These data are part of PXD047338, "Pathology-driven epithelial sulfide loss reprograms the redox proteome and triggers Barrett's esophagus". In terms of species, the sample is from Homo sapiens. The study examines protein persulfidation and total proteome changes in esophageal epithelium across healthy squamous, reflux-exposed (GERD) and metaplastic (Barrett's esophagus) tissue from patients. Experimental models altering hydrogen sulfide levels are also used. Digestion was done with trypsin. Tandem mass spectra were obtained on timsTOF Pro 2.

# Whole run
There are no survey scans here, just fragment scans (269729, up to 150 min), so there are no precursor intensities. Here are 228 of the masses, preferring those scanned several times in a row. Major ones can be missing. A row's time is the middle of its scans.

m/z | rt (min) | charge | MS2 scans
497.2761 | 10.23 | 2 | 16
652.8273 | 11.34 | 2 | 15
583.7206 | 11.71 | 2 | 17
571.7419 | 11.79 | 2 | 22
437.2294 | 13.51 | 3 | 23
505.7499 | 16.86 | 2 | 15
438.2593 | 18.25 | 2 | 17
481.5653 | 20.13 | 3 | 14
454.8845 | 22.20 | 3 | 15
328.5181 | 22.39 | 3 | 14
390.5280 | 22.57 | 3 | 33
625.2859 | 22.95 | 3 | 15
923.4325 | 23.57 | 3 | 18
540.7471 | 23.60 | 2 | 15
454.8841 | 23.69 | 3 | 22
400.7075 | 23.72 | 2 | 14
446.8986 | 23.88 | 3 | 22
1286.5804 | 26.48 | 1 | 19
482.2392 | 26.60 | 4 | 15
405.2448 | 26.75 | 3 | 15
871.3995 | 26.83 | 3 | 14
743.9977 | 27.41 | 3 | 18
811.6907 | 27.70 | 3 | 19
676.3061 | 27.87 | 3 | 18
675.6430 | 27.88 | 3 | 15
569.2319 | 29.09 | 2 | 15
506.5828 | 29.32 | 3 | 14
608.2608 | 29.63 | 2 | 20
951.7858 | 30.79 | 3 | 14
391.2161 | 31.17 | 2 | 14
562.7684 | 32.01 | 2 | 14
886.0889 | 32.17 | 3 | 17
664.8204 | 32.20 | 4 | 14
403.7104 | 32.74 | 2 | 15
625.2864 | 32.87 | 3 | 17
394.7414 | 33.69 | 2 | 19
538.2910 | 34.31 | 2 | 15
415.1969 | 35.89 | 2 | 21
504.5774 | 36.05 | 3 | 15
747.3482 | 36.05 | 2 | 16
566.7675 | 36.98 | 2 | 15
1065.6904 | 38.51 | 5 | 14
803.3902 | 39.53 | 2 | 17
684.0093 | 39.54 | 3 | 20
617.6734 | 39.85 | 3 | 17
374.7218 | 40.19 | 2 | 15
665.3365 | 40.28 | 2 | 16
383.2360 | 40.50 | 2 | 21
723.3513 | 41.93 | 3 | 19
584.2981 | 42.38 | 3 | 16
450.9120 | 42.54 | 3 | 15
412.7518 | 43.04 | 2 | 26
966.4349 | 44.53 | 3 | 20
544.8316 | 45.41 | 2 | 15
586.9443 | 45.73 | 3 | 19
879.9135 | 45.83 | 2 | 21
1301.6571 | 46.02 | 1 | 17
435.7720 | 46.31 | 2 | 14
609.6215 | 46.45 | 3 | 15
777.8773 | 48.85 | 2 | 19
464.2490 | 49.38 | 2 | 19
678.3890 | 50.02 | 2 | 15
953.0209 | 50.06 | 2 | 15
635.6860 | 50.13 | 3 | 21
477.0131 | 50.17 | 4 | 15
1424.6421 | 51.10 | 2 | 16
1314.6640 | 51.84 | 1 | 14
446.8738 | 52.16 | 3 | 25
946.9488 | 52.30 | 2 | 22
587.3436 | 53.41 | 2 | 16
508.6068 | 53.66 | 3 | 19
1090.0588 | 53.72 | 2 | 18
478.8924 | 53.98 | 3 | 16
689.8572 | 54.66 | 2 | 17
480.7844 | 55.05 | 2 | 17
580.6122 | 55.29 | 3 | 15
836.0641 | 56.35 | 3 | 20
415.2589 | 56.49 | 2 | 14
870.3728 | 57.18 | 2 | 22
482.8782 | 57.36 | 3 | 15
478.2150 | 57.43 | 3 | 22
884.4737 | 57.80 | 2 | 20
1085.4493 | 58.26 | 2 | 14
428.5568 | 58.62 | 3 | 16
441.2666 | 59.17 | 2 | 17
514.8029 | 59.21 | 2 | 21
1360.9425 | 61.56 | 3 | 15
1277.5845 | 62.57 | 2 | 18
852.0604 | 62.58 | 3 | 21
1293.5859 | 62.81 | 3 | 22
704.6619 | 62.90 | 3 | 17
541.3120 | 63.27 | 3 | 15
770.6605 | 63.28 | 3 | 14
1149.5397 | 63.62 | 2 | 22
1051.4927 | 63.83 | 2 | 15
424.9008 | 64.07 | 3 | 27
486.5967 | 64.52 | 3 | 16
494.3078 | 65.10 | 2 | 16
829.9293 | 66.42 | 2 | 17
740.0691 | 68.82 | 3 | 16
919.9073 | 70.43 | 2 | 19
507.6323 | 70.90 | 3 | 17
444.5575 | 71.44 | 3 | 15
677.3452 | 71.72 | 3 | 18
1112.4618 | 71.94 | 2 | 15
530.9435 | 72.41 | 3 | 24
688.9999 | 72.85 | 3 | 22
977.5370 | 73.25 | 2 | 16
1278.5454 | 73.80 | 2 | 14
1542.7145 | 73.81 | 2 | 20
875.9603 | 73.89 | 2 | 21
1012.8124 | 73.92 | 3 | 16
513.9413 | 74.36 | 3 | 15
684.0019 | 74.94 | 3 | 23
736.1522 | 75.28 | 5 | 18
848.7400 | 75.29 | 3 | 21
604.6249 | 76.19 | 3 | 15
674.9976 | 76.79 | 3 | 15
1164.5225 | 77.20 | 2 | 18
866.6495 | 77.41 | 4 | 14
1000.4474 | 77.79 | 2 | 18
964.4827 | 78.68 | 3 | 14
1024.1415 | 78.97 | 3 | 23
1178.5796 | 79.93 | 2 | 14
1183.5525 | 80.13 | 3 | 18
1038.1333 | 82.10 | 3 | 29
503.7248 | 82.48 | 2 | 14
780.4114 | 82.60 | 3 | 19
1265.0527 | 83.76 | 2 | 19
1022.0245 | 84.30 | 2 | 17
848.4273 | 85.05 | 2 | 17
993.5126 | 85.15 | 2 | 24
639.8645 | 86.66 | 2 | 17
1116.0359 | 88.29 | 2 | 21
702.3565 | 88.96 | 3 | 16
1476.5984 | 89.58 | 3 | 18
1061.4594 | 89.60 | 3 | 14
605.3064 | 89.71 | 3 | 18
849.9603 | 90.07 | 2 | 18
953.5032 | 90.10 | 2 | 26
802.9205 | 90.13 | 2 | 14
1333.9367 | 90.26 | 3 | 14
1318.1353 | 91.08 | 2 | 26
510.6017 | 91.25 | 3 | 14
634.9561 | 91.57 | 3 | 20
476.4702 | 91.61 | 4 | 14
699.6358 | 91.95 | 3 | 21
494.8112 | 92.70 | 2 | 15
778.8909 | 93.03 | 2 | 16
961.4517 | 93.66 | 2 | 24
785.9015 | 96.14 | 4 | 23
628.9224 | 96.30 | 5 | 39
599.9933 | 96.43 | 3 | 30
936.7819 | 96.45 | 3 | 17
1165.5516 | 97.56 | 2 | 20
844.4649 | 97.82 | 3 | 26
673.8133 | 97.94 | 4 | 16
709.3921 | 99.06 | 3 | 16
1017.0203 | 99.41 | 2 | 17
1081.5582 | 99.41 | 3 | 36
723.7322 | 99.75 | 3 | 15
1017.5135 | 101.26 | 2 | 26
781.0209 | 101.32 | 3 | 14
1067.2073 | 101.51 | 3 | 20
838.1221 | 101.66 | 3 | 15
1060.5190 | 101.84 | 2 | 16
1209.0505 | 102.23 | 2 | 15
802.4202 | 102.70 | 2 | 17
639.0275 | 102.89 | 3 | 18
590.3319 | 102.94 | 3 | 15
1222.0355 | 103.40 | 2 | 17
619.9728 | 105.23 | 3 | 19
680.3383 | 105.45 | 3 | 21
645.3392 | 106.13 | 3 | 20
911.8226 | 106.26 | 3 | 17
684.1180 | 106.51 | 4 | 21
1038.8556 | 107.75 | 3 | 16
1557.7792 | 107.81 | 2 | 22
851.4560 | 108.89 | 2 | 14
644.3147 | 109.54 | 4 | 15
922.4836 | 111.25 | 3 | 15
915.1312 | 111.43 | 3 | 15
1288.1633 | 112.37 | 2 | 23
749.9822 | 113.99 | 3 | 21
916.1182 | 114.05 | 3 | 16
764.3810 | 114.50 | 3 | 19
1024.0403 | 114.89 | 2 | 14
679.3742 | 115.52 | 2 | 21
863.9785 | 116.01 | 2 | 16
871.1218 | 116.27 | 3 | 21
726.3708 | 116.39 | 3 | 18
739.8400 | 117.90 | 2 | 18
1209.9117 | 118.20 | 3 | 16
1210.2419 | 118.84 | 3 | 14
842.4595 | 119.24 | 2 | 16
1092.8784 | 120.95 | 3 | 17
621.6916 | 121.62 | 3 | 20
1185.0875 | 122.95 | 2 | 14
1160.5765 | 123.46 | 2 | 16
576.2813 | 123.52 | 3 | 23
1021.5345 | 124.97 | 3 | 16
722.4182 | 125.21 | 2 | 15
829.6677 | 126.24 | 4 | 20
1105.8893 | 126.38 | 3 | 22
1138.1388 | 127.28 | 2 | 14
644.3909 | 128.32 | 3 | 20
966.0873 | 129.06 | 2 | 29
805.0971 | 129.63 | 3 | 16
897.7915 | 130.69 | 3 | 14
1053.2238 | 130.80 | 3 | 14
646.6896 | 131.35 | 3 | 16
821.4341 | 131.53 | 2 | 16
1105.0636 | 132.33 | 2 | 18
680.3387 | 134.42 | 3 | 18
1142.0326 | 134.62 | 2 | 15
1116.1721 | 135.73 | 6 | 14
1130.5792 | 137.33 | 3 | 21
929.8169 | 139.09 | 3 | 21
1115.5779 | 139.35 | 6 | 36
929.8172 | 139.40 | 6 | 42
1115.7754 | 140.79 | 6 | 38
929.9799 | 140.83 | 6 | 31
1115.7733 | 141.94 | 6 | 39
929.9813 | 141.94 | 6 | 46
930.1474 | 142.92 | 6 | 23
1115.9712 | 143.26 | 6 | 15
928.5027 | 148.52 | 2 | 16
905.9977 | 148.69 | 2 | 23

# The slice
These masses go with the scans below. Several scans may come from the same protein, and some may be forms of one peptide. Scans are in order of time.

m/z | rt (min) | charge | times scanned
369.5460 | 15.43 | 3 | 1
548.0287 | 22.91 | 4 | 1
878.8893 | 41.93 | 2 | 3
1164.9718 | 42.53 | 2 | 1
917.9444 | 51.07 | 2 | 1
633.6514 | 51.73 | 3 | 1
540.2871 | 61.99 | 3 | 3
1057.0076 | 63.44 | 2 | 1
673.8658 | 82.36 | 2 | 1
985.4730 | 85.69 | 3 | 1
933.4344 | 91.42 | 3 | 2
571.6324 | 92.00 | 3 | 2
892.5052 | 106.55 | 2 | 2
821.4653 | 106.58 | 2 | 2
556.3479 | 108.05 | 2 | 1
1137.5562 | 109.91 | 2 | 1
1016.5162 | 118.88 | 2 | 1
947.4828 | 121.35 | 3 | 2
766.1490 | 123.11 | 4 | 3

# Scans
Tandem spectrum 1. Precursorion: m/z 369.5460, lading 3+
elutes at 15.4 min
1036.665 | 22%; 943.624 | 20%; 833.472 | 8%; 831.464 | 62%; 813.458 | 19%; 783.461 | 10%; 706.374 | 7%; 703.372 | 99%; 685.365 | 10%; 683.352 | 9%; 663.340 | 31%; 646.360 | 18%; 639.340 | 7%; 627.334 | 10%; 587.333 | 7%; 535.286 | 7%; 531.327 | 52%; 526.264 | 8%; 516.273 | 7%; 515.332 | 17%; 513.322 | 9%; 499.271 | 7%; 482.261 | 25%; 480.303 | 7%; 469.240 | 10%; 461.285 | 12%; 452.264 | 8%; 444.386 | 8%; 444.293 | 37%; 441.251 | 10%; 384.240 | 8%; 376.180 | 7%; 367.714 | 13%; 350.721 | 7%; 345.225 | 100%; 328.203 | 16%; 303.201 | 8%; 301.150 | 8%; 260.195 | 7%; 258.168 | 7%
Interpreted peaks:
301.150 → internal-KGD
328.203 → y3-NH3+
345.225 → y3+
444.293 → y4+
461.285 → b4+
513.322 → y5-H2O+
531.327 → y5+
646.360 → y6+
663.340 → b6+
685.365 → y7-H2O+
703.372 → y7+
813.458 → y8-H2O+
831.464 → y8+
Leading candidate: FKKGDSVGLR
Est. probability: 0.99
Source protein: Tight junction protein 2 (TJP2, Q9UDY2)

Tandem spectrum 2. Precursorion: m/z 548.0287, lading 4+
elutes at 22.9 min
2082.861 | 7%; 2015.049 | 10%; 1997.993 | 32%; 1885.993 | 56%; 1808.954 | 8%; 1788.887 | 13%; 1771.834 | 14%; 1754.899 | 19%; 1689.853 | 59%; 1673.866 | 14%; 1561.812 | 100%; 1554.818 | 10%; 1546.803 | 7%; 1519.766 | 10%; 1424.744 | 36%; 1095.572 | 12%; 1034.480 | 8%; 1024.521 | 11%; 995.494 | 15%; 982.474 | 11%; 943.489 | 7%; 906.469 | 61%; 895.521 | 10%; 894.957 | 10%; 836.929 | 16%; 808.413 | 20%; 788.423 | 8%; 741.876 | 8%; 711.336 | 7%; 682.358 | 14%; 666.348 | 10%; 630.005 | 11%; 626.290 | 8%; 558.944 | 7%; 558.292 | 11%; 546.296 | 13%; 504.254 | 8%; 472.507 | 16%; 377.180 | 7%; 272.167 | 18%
Interpreted peaks:
272.167 → y2+
682.358 → y6+
836.929 → y14-NH3++
894.957 → b16++
943.489 → y16++
1424.744 → y12+
1561.812 → y13+
1689.853 → y14+
1771.834 → b16-NH3+
1788.887 → b16+
1885.993 → y16+
1997.993 → b18-NH3+
2015.049 → y17+
Leading candidate: SSEPVQHEESIRKPSPEPR
Est. probability: 0.90
Source protein: Tight junction protein 2 (TJP2, Q9UDY2)

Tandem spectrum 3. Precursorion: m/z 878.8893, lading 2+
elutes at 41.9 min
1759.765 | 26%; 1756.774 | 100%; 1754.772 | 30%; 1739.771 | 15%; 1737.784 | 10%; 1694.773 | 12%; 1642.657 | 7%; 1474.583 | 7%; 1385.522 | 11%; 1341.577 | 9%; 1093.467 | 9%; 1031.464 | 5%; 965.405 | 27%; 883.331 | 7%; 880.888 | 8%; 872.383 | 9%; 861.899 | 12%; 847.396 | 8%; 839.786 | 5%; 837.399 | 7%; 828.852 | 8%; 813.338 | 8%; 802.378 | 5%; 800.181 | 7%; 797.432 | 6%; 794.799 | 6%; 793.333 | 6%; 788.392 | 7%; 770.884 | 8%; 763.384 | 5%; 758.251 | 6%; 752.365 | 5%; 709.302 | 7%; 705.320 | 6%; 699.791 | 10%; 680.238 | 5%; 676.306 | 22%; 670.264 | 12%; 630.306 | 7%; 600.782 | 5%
Interpreted peaks:
676.306 → y5+
965.405 → y8+
1093.467 → y9+
1341.577 → y11+
1756.774 → precursor+
Leading candidate: QSSLTFQSSDPEQM(+15.99)R
Est. probability: 0.90
Source protein: Cordon-bleu protein-like 1 (COBLL1, Q53SF7)

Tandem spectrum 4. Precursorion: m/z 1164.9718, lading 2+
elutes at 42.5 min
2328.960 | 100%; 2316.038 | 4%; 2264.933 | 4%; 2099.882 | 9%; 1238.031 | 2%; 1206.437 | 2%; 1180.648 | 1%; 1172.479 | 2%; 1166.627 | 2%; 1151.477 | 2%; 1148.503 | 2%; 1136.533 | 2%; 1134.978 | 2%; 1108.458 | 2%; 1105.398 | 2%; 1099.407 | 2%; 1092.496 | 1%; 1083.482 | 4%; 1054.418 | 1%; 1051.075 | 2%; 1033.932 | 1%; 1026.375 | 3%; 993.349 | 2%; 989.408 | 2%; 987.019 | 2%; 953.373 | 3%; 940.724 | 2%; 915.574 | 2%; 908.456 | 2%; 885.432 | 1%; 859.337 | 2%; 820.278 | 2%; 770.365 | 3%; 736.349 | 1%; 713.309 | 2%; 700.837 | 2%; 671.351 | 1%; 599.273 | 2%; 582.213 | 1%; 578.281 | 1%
Interpreted peaks:
582.213 → b6-H2O+
713.309 → b7+
2099.882 → y20+
2328.960 → precursor+
Leading candidate: NDPDSALGNGSGEFSQNSM(+15.99)EEK
Est. probability: 0.60
Source protein: Cordon-bleu protein-like 1 (COBLL1, Q53SF7), if the peptide is right

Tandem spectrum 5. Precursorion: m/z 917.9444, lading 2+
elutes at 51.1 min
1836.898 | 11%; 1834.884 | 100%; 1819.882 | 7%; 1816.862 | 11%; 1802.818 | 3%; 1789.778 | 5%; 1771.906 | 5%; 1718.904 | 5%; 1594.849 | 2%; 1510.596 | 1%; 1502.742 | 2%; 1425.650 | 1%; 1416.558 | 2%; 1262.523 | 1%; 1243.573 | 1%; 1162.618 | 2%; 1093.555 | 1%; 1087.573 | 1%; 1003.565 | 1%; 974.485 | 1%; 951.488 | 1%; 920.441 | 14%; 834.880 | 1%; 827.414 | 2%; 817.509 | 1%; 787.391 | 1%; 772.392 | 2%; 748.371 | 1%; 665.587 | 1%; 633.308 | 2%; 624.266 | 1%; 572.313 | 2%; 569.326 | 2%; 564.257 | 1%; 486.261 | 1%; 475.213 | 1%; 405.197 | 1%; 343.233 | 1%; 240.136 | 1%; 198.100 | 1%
Interpreted peaks:
240.136 → b2-H2O+
343.233 → y3+
569.326 → y5+
974.485 → y8+
1087.573 → y9+
1834.884 → precursor+
Leading candidate: EKDIM(+15.99)DLYNQPEPVK
Est. probability: 0.90
Source protein: Interleukin-36 alpha (IL36A, Q9UHA7)

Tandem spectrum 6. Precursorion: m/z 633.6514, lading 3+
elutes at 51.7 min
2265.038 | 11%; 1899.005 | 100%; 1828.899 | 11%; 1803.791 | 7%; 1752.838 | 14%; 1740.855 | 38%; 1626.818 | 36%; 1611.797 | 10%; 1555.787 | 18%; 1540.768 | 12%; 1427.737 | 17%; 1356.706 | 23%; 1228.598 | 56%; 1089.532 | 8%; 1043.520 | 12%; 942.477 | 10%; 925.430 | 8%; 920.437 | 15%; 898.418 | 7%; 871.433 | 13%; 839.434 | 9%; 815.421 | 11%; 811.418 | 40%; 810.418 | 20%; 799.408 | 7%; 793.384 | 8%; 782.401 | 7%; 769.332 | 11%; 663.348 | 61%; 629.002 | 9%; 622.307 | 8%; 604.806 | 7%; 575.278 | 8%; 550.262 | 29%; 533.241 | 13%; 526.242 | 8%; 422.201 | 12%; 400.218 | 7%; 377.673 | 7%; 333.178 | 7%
Interpreted peaks:
400.218 → internal-KPSS
422.201 → y3+
533.241 → y4-NH3+
550.262 → y4+
663.348 → y5+
793.384 → y6-NH3+
810.418 → y6+
925.430 → b10-NH3+
942.477 → b10+
1089.532 → b11+
1228.598 → y10+
1356.706 → y11+
1427.737 → y12+
1555.787 → y13+
1626.818 → y14+
1740.855 → y15+
1752.838 → b16+
Leading candidate: ASNAQAKPSSFFLQM(+15.99)QK
Est. probability: 0.99
Source protein: Cordon-bleu protein-like 1 (COBLL1, Q53SF7)

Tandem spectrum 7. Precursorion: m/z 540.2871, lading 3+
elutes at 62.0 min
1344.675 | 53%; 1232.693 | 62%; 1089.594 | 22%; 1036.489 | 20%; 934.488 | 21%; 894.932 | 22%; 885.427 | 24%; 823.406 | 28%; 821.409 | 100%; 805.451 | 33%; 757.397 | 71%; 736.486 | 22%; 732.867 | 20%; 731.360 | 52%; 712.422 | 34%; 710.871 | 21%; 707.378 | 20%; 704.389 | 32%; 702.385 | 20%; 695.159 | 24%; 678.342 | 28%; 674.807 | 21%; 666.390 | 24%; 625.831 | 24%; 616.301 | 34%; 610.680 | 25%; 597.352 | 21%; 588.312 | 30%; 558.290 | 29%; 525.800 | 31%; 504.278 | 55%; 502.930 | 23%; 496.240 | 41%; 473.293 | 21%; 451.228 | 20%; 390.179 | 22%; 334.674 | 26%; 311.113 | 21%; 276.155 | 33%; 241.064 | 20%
Interpreted peaks:
276.155 → y2+
334.674 → b6-NH3++
558.290 → b10++
588.312 → b5+
821.409 → y7+
934.488 → y8+
Leading candidate: FKPNTPIGM(+15.99)LEVEK
Est. probability: 0.90
Source protein: Cordon-bleu protein-like 1 (COBLL1, Q53SF7)

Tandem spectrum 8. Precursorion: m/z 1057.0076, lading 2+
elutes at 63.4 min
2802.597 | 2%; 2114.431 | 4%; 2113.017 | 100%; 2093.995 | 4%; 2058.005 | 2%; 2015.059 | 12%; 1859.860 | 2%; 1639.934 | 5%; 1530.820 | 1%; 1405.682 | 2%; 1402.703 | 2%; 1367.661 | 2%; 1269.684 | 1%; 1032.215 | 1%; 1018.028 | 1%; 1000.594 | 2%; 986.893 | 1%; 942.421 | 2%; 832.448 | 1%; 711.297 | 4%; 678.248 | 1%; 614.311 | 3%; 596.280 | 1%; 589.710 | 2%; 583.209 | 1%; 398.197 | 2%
Interpreted peaks:
398.197 → b4-H3PO4+
583.209 → b5+
614.311 → y6+
711.297 → b6+
1402.703 → y13+
1530.820 → y14+
2113.017 → precursor+
Leading candidate: S(+79.97)NTISKPYISNTLPSDAPK
Est. probability: 0.45
Next best: SNT(+79.97)ISKPYISNTLPSDAPK - 0.05; SNTIS(+79.97)KPYISNTLPSDAPK - 0.05
Source protein: Cordon-bleu protein-like 1 (COBLL1, Q53SF7), if the peptide is right

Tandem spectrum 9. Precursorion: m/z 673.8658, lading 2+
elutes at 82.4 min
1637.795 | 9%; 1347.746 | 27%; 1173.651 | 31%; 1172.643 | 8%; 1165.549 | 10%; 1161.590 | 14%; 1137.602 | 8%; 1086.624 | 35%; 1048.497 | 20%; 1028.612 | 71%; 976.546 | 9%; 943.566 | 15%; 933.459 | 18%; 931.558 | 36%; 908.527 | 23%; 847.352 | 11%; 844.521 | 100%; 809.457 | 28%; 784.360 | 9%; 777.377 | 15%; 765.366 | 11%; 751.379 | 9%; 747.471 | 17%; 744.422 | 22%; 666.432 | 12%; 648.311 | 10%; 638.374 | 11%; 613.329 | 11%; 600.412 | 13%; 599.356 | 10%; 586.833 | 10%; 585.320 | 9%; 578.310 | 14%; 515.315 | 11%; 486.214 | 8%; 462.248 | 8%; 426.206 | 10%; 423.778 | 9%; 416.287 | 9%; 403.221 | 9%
Interpreted peaks:
416.287 → y4+
586.833 → y12++
599.356 → internal-PFALAV
600.412 → y6+
613.329 → internal-PSPFAL
747.471 → y7+
844.521 → y8+
931.558 → y9+
1028.612 → y10+
Leading candidate: SSSGPSPFALAVVK
Est. probability: 0.99
Source protein: Cordon-bleu protein-like 1 (COBLL1, Q53SF7)

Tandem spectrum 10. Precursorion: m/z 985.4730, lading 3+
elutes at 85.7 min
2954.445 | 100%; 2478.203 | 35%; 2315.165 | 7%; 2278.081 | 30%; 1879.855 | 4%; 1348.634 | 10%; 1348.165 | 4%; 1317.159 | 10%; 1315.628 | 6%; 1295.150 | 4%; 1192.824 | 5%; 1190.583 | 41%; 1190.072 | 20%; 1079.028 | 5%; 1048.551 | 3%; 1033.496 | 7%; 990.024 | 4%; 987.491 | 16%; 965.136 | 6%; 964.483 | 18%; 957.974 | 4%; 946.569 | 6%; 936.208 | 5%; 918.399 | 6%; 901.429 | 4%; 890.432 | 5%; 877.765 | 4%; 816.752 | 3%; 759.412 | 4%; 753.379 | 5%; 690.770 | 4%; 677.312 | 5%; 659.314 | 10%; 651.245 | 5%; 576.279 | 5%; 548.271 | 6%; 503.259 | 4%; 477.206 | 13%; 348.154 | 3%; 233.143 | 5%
Interpreted peaks:
348.154 → b3+
477.206 → b4+
548.271 → a5+
576.279 → b5+
659.314 → b6-H2O+
677.312 → b6+
890.432 → b9+
1190.072 → y21++
1190.583 → y21++ iso1
1295.150 → y23-H2O++
2278.081 → y20+
2478.203 → y22+
Leading candidate: M(+15.99)ISEVTGGVSDTISYRDFVNM(+31.99)MLGKR
Est. probability: 0.20
Next best: M(+15.99)ISEVTGGVSDTISYRDFVNMM(+31.99)LGKR - 0.15
Source protein: Allograft inflammatory factor 1-like (AIF1L, Q9BQI0), if the peptide is right

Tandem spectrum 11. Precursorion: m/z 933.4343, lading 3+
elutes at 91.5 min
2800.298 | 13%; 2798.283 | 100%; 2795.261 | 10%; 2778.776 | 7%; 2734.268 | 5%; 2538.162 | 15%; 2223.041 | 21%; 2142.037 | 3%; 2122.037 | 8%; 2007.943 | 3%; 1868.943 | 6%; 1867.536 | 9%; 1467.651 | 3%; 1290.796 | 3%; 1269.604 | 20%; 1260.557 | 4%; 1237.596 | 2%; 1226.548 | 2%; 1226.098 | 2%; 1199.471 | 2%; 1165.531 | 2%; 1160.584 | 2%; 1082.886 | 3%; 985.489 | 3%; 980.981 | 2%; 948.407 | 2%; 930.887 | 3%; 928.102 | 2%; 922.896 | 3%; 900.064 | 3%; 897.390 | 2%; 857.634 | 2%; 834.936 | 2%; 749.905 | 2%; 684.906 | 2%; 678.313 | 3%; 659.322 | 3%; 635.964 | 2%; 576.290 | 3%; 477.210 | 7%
Interpreted peaks:
477.210 → b4+
1226.098 → y22++
1269.604 → y23++
2007.943 → y17+
2223.041 → y20+
2538.162 → y23+
Leading candidate: M(+15.99)ISEVTGGVSDTISYRDFVNM(+31.99)MLGK
Est. probability: 0.20
Next best: M(+15.99)ISEVTGGVSDTISYRDFVNMM(+31.99)LGK - 0.15
Source protein: Allograft inflammatory factor 1-like (AIF1L, Q9BQI0), if the peptide is right

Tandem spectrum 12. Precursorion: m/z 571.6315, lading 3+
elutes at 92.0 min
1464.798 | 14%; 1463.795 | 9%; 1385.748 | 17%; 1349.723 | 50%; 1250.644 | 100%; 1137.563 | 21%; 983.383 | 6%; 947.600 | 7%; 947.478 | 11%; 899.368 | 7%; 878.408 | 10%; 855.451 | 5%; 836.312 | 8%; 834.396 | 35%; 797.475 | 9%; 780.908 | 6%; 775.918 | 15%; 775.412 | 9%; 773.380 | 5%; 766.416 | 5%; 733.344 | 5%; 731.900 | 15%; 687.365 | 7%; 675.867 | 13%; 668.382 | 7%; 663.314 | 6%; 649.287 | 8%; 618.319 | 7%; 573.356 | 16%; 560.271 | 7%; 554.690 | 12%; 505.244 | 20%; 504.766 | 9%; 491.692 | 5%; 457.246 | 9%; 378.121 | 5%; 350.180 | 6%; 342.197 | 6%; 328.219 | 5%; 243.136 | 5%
Interpreted peaks:
504.766 → y9++
560.271 → y10-H2O++
687.365 → b6-H2O+
731.900 → y13++
766.416 → y14-H2O++
775.412 → y14++
775.918 → y14++ iso1
878.408 → y8-NH3+
1137.563 → y10+
1250.644 → y11+
1349.723 → y12+
Leading candidate: YSLVLELSDSGAFRR
Est. probability: 0.90
Source protein: Adipocyte plasma membrane-associated protein (APMAP, Q9HDC9)
Probably co-isolated: LQLEAVNITDLSENR [z=3] - y5+ 618.319, y6+ 733.344, y7+ 834.396, y8+ 947.478

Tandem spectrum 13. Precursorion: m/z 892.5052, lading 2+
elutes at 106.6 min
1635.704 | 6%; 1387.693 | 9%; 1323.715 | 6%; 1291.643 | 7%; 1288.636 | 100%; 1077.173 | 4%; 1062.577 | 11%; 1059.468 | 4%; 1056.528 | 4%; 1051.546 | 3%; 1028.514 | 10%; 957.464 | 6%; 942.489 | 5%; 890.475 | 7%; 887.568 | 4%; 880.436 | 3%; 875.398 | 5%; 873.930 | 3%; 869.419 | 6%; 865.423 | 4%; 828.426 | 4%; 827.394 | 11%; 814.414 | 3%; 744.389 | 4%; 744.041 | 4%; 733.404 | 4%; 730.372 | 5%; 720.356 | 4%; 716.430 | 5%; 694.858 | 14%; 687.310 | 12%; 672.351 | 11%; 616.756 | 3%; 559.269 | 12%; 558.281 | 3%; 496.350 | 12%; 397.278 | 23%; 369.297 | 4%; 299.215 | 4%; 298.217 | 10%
Interpreted peaks:
298.217 → b3+
397.278 → b4+
496.350 → b5+
559.269 → y5+
672.351 → y6+
828.426 → y8+
957.464 → y9+
1028.514 → y10+
1288.636 → y12+
1387.693 → y13+
Leading candidate: ALIVVPYAEGVIPDEAK
Est. probability: 0.90
Source protein: Serine/arginine-rich splicing factor 11 (SRSF11, Q05519)

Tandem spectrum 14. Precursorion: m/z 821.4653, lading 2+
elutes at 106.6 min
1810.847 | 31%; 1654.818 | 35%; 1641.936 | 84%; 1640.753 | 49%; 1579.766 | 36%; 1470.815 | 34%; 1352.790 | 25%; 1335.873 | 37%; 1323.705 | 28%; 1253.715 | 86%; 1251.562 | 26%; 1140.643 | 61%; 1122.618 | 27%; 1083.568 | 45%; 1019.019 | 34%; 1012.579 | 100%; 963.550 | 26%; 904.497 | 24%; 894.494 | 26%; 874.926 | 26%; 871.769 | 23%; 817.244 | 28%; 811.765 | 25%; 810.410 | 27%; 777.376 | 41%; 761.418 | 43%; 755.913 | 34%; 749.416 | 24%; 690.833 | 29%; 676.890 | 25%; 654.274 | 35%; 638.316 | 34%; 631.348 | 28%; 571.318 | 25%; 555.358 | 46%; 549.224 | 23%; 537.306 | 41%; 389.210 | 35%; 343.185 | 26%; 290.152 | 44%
Interpreted peaks:
290.152 → b2+
555.358 → y5+
676.890 → y12++
1012.579 → y9+
1122.618 → y10-H2O+
1140.643 → y10+
1253.715 → y11+
1352.790 → y12+
1641.936 → precursor+
Leading candidate: VW(+3.99)VLQDQTLIAVPR
Est. probability: 0.40
Source protein: Interleukin-36 alpha (IL36A, Q9UHA7), if the peptide is right

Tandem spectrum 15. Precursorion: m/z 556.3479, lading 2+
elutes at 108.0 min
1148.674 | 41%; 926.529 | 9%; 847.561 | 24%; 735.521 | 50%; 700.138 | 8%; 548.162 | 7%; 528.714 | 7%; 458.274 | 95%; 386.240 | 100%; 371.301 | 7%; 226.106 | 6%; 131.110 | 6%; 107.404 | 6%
Interpreted peaks:
386.240 → b3+
Leading candidate: KEKQLLPQK
Est. probability: 0.55
Source protein: Leucine-rich repeat transmembrane protein CCDC168 (CCDC168, Q8NDH2), if the peptide is right

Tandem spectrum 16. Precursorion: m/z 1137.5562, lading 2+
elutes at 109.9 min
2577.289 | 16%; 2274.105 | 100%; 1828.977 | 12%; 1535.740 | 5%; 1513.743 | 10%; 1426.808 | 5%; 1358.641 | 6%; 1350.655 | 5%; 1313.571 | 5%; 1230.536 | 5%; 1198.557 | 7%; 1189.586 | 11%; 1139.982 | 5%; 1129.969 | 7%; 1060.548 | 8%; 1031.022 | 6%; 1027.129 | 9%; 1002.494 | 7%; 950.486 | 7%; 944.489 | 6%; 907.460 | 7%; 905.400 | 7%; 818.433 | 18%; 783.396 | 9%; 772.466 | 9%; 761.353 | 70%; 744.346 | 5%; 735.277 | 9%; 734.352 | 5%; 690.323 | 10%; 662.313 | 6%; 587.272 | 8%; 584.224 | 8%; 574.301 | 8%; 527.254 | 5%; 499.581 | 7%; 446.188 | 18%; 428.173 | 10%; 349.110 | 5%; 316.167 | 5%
Interpreted peaks:
316.167 → internal-APF
428.173 → b5-H2O+
446.188 → b5+
662.313 → a7+
690.323 → b7+
761.353 → b8+
818.433 → y7+
950.486 → y17++
1060.548 → y9+
1189.586 → y10+
2274.105 → precursor+
Leading candidate: DTGTAPFAPNLEEIN(+0.98)NILESK
Est. probability: 0.35
Next best: DTGTAPFAPNLEEINN(+0.98)ILESK - 0.35
Source protein: Cordon-bleu protein-like 1 (COBLL1, Q53SF7), if the peptide is right

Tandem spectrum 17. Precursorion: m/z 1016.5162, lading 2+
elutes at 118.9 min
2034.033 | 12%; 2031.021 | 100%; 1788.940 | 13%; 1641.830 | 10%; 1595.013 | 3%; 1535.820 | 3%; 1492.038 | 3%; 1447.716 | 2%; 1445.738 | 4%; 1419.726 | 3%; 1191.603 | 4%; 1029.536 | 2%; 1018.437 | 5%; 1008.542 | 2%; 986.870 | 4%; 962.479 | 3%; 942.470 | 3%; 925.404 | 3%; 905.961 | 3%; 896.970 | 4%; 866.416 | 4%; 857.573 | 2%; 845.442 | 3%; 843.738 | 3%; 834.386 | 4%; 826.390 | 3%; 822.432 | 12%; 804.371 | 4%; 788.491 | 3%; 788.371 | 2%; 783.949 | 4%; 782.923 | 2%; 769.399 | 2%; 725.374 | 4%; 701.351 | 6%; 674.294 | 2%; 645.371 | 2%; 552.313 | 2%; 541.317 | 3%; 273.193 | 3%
Interpreted peaks:
701.351 → y6+
826.390 → b7-NH3+
942.470 → b8+
1445.738 → y12+
1641.830 → y14+
1788.940 → y15+
Leading candidate: GWFPVQQVEFISNPEVR
Est. probability: 0.90
Source protein: Rho guanine nucleotide exchange factor 5 (ARHGEF5, Q12774)

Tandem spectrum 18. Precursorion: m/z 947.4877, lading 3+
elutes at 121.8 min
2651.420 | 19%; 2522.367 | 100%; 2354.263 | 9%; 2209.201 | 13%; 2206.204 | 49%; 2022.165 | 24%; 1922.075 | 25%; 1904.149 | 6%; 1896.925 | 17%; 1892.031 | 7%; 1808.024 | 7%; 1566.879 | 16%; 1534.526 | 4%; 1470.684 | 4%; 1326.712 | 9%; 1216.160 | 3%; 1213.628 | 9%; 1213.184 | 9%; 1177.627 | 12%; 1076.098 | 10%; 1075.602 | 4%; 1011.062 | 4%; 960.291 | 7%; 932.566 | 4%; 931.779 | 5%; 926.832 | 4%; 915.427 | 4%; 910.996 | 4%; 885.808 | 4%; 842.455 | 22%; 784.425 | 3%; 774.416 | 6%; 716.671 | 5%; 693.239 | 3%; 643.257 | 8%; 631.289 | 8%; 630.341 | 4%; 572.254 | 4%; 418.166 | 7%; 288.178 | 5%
Interpreted peaks:
1011.062 → y19++
1075.602 → y20++
1076.098 → y20++ iso1
1177.627 → y22++
1470.684 → b14-NH3+
1566.879 → y15+
1808.024 → y17+
1922.075 → y18+
2354.263 → y22+
2522.367 → y24+
2651.420 → y25+
Leading candidate: (+42.01)-M(+15.99)EPAFGEVNQLGGVFVNGRPLPNAIR
Est. probability: 0.90
Source protein: Paired box protein Pax-9 (PAX9, P55771)

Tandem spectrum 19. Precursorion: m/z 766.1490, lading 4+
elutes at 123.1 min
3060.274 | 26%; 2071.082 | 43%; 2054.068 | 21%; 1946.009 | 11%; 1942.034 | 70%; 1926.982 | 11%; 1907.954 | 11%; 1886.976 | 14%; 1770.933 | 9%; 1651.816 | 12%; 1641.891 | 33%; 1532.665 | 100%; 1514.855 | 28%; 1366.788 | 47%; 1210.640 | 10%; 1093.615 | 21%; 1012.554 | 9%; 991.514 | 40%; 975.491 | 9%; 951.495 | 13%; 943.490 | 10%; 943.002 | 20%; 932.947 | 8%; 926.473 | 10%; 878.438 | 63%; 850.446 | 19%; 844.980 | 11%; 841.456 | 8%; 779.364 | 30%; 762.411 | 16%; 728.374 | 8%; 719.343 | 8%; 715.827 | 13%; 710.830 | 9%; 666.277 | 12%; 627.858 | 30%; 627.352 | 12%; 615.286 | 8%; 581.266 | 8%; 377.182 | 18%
Interpreted peaks: no ion series assigned
Leading candidate: no reliable match

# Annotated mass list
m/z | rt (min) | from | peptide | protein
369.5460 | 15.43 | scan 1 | FKKGDSVGLR | TJP2
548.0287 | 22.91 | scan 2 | SSEPVQHEESIRKPSPEPR | TJP2
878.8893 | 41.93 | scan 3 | QSSLTFQSSDPEQM(+15.99)R | COBLL1
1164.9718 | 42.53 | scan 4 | NDPDSALGNGSGEFSQNSM(+15.99)EEK (uncertain) | COBLL1, if the peptide is right
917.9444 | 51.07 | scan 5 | EKDIM(+15.99)DLYNQPEPVK | IL36A
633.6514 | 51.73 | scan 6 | ASNAQAKPSSFFLQM(+15.99)QK | COBLL1
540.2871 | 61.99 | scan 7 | FKPNTPIGM(+15.99)LEVEK | COBLL1
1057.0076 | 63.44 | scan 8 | S(+79.97)NTISKPYISNTLPSDAPK (only a guess) | COBLL1, if the peptide is right
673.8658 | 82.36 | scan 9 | SSSGPSPFALAVVK | COBLL1
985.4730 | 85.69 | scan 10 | M(+15.99)ISEVTGGVSDTISYRDFVNM(+31.99)MLGKR (only a guess) | AIF1L, if the peptide is right
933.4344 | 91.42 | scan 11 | M(+15.99)ISEVTGGVSDTISYRDFVNM(+31.99)MLGK (only a guess) | AIF1L, if the peptide is right
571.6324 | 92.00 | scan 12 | YSLVLELSDSGAFRR | APMAP
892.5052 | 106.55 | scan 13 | ALIVVPYAEGVIPDEAK | SRSF11
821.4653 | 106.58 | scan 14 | VW(+3.99)VLQDQTLIAVPR (only a guess) | IL36A, if the peptide is right
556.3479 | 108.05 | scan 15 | KEKQLLPQK (uncertain) | CCDC168, if the peptide is right
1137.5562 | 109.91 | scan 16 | DTGTAPFAPNLEEIN(+0.98)NILESK (only a guess) | COBLL1, if the peptide is right
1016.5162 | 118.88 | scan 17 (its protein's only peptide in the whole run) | GWFPVQQVEFISNPEVR | ARHGEF5 (rests on one peptide)
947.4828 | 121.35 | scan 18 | (+42.01)-M(+15.99)EPAFGEVNQLGGVFVNGRPLPNAIR | PAX9
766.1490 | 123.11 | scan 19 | no label | -

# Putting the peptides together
- Scans 1 and 2: 2 peptides of Tight junction protein 2 (TJP2, Q9UDY2). These scans cover residues 515-524 and 952-970 of its 1190 residues.
- Scans 3, 6, 7 and 9: 4 peptides of Cordon-bleu protein-like 1 (COBLL1, Q53SF7). These scans cover residues 112-125, 857-873, 981-994 and 1068-1082 of its 1128 residues. Scans 4, 8 and 16 may belong here too.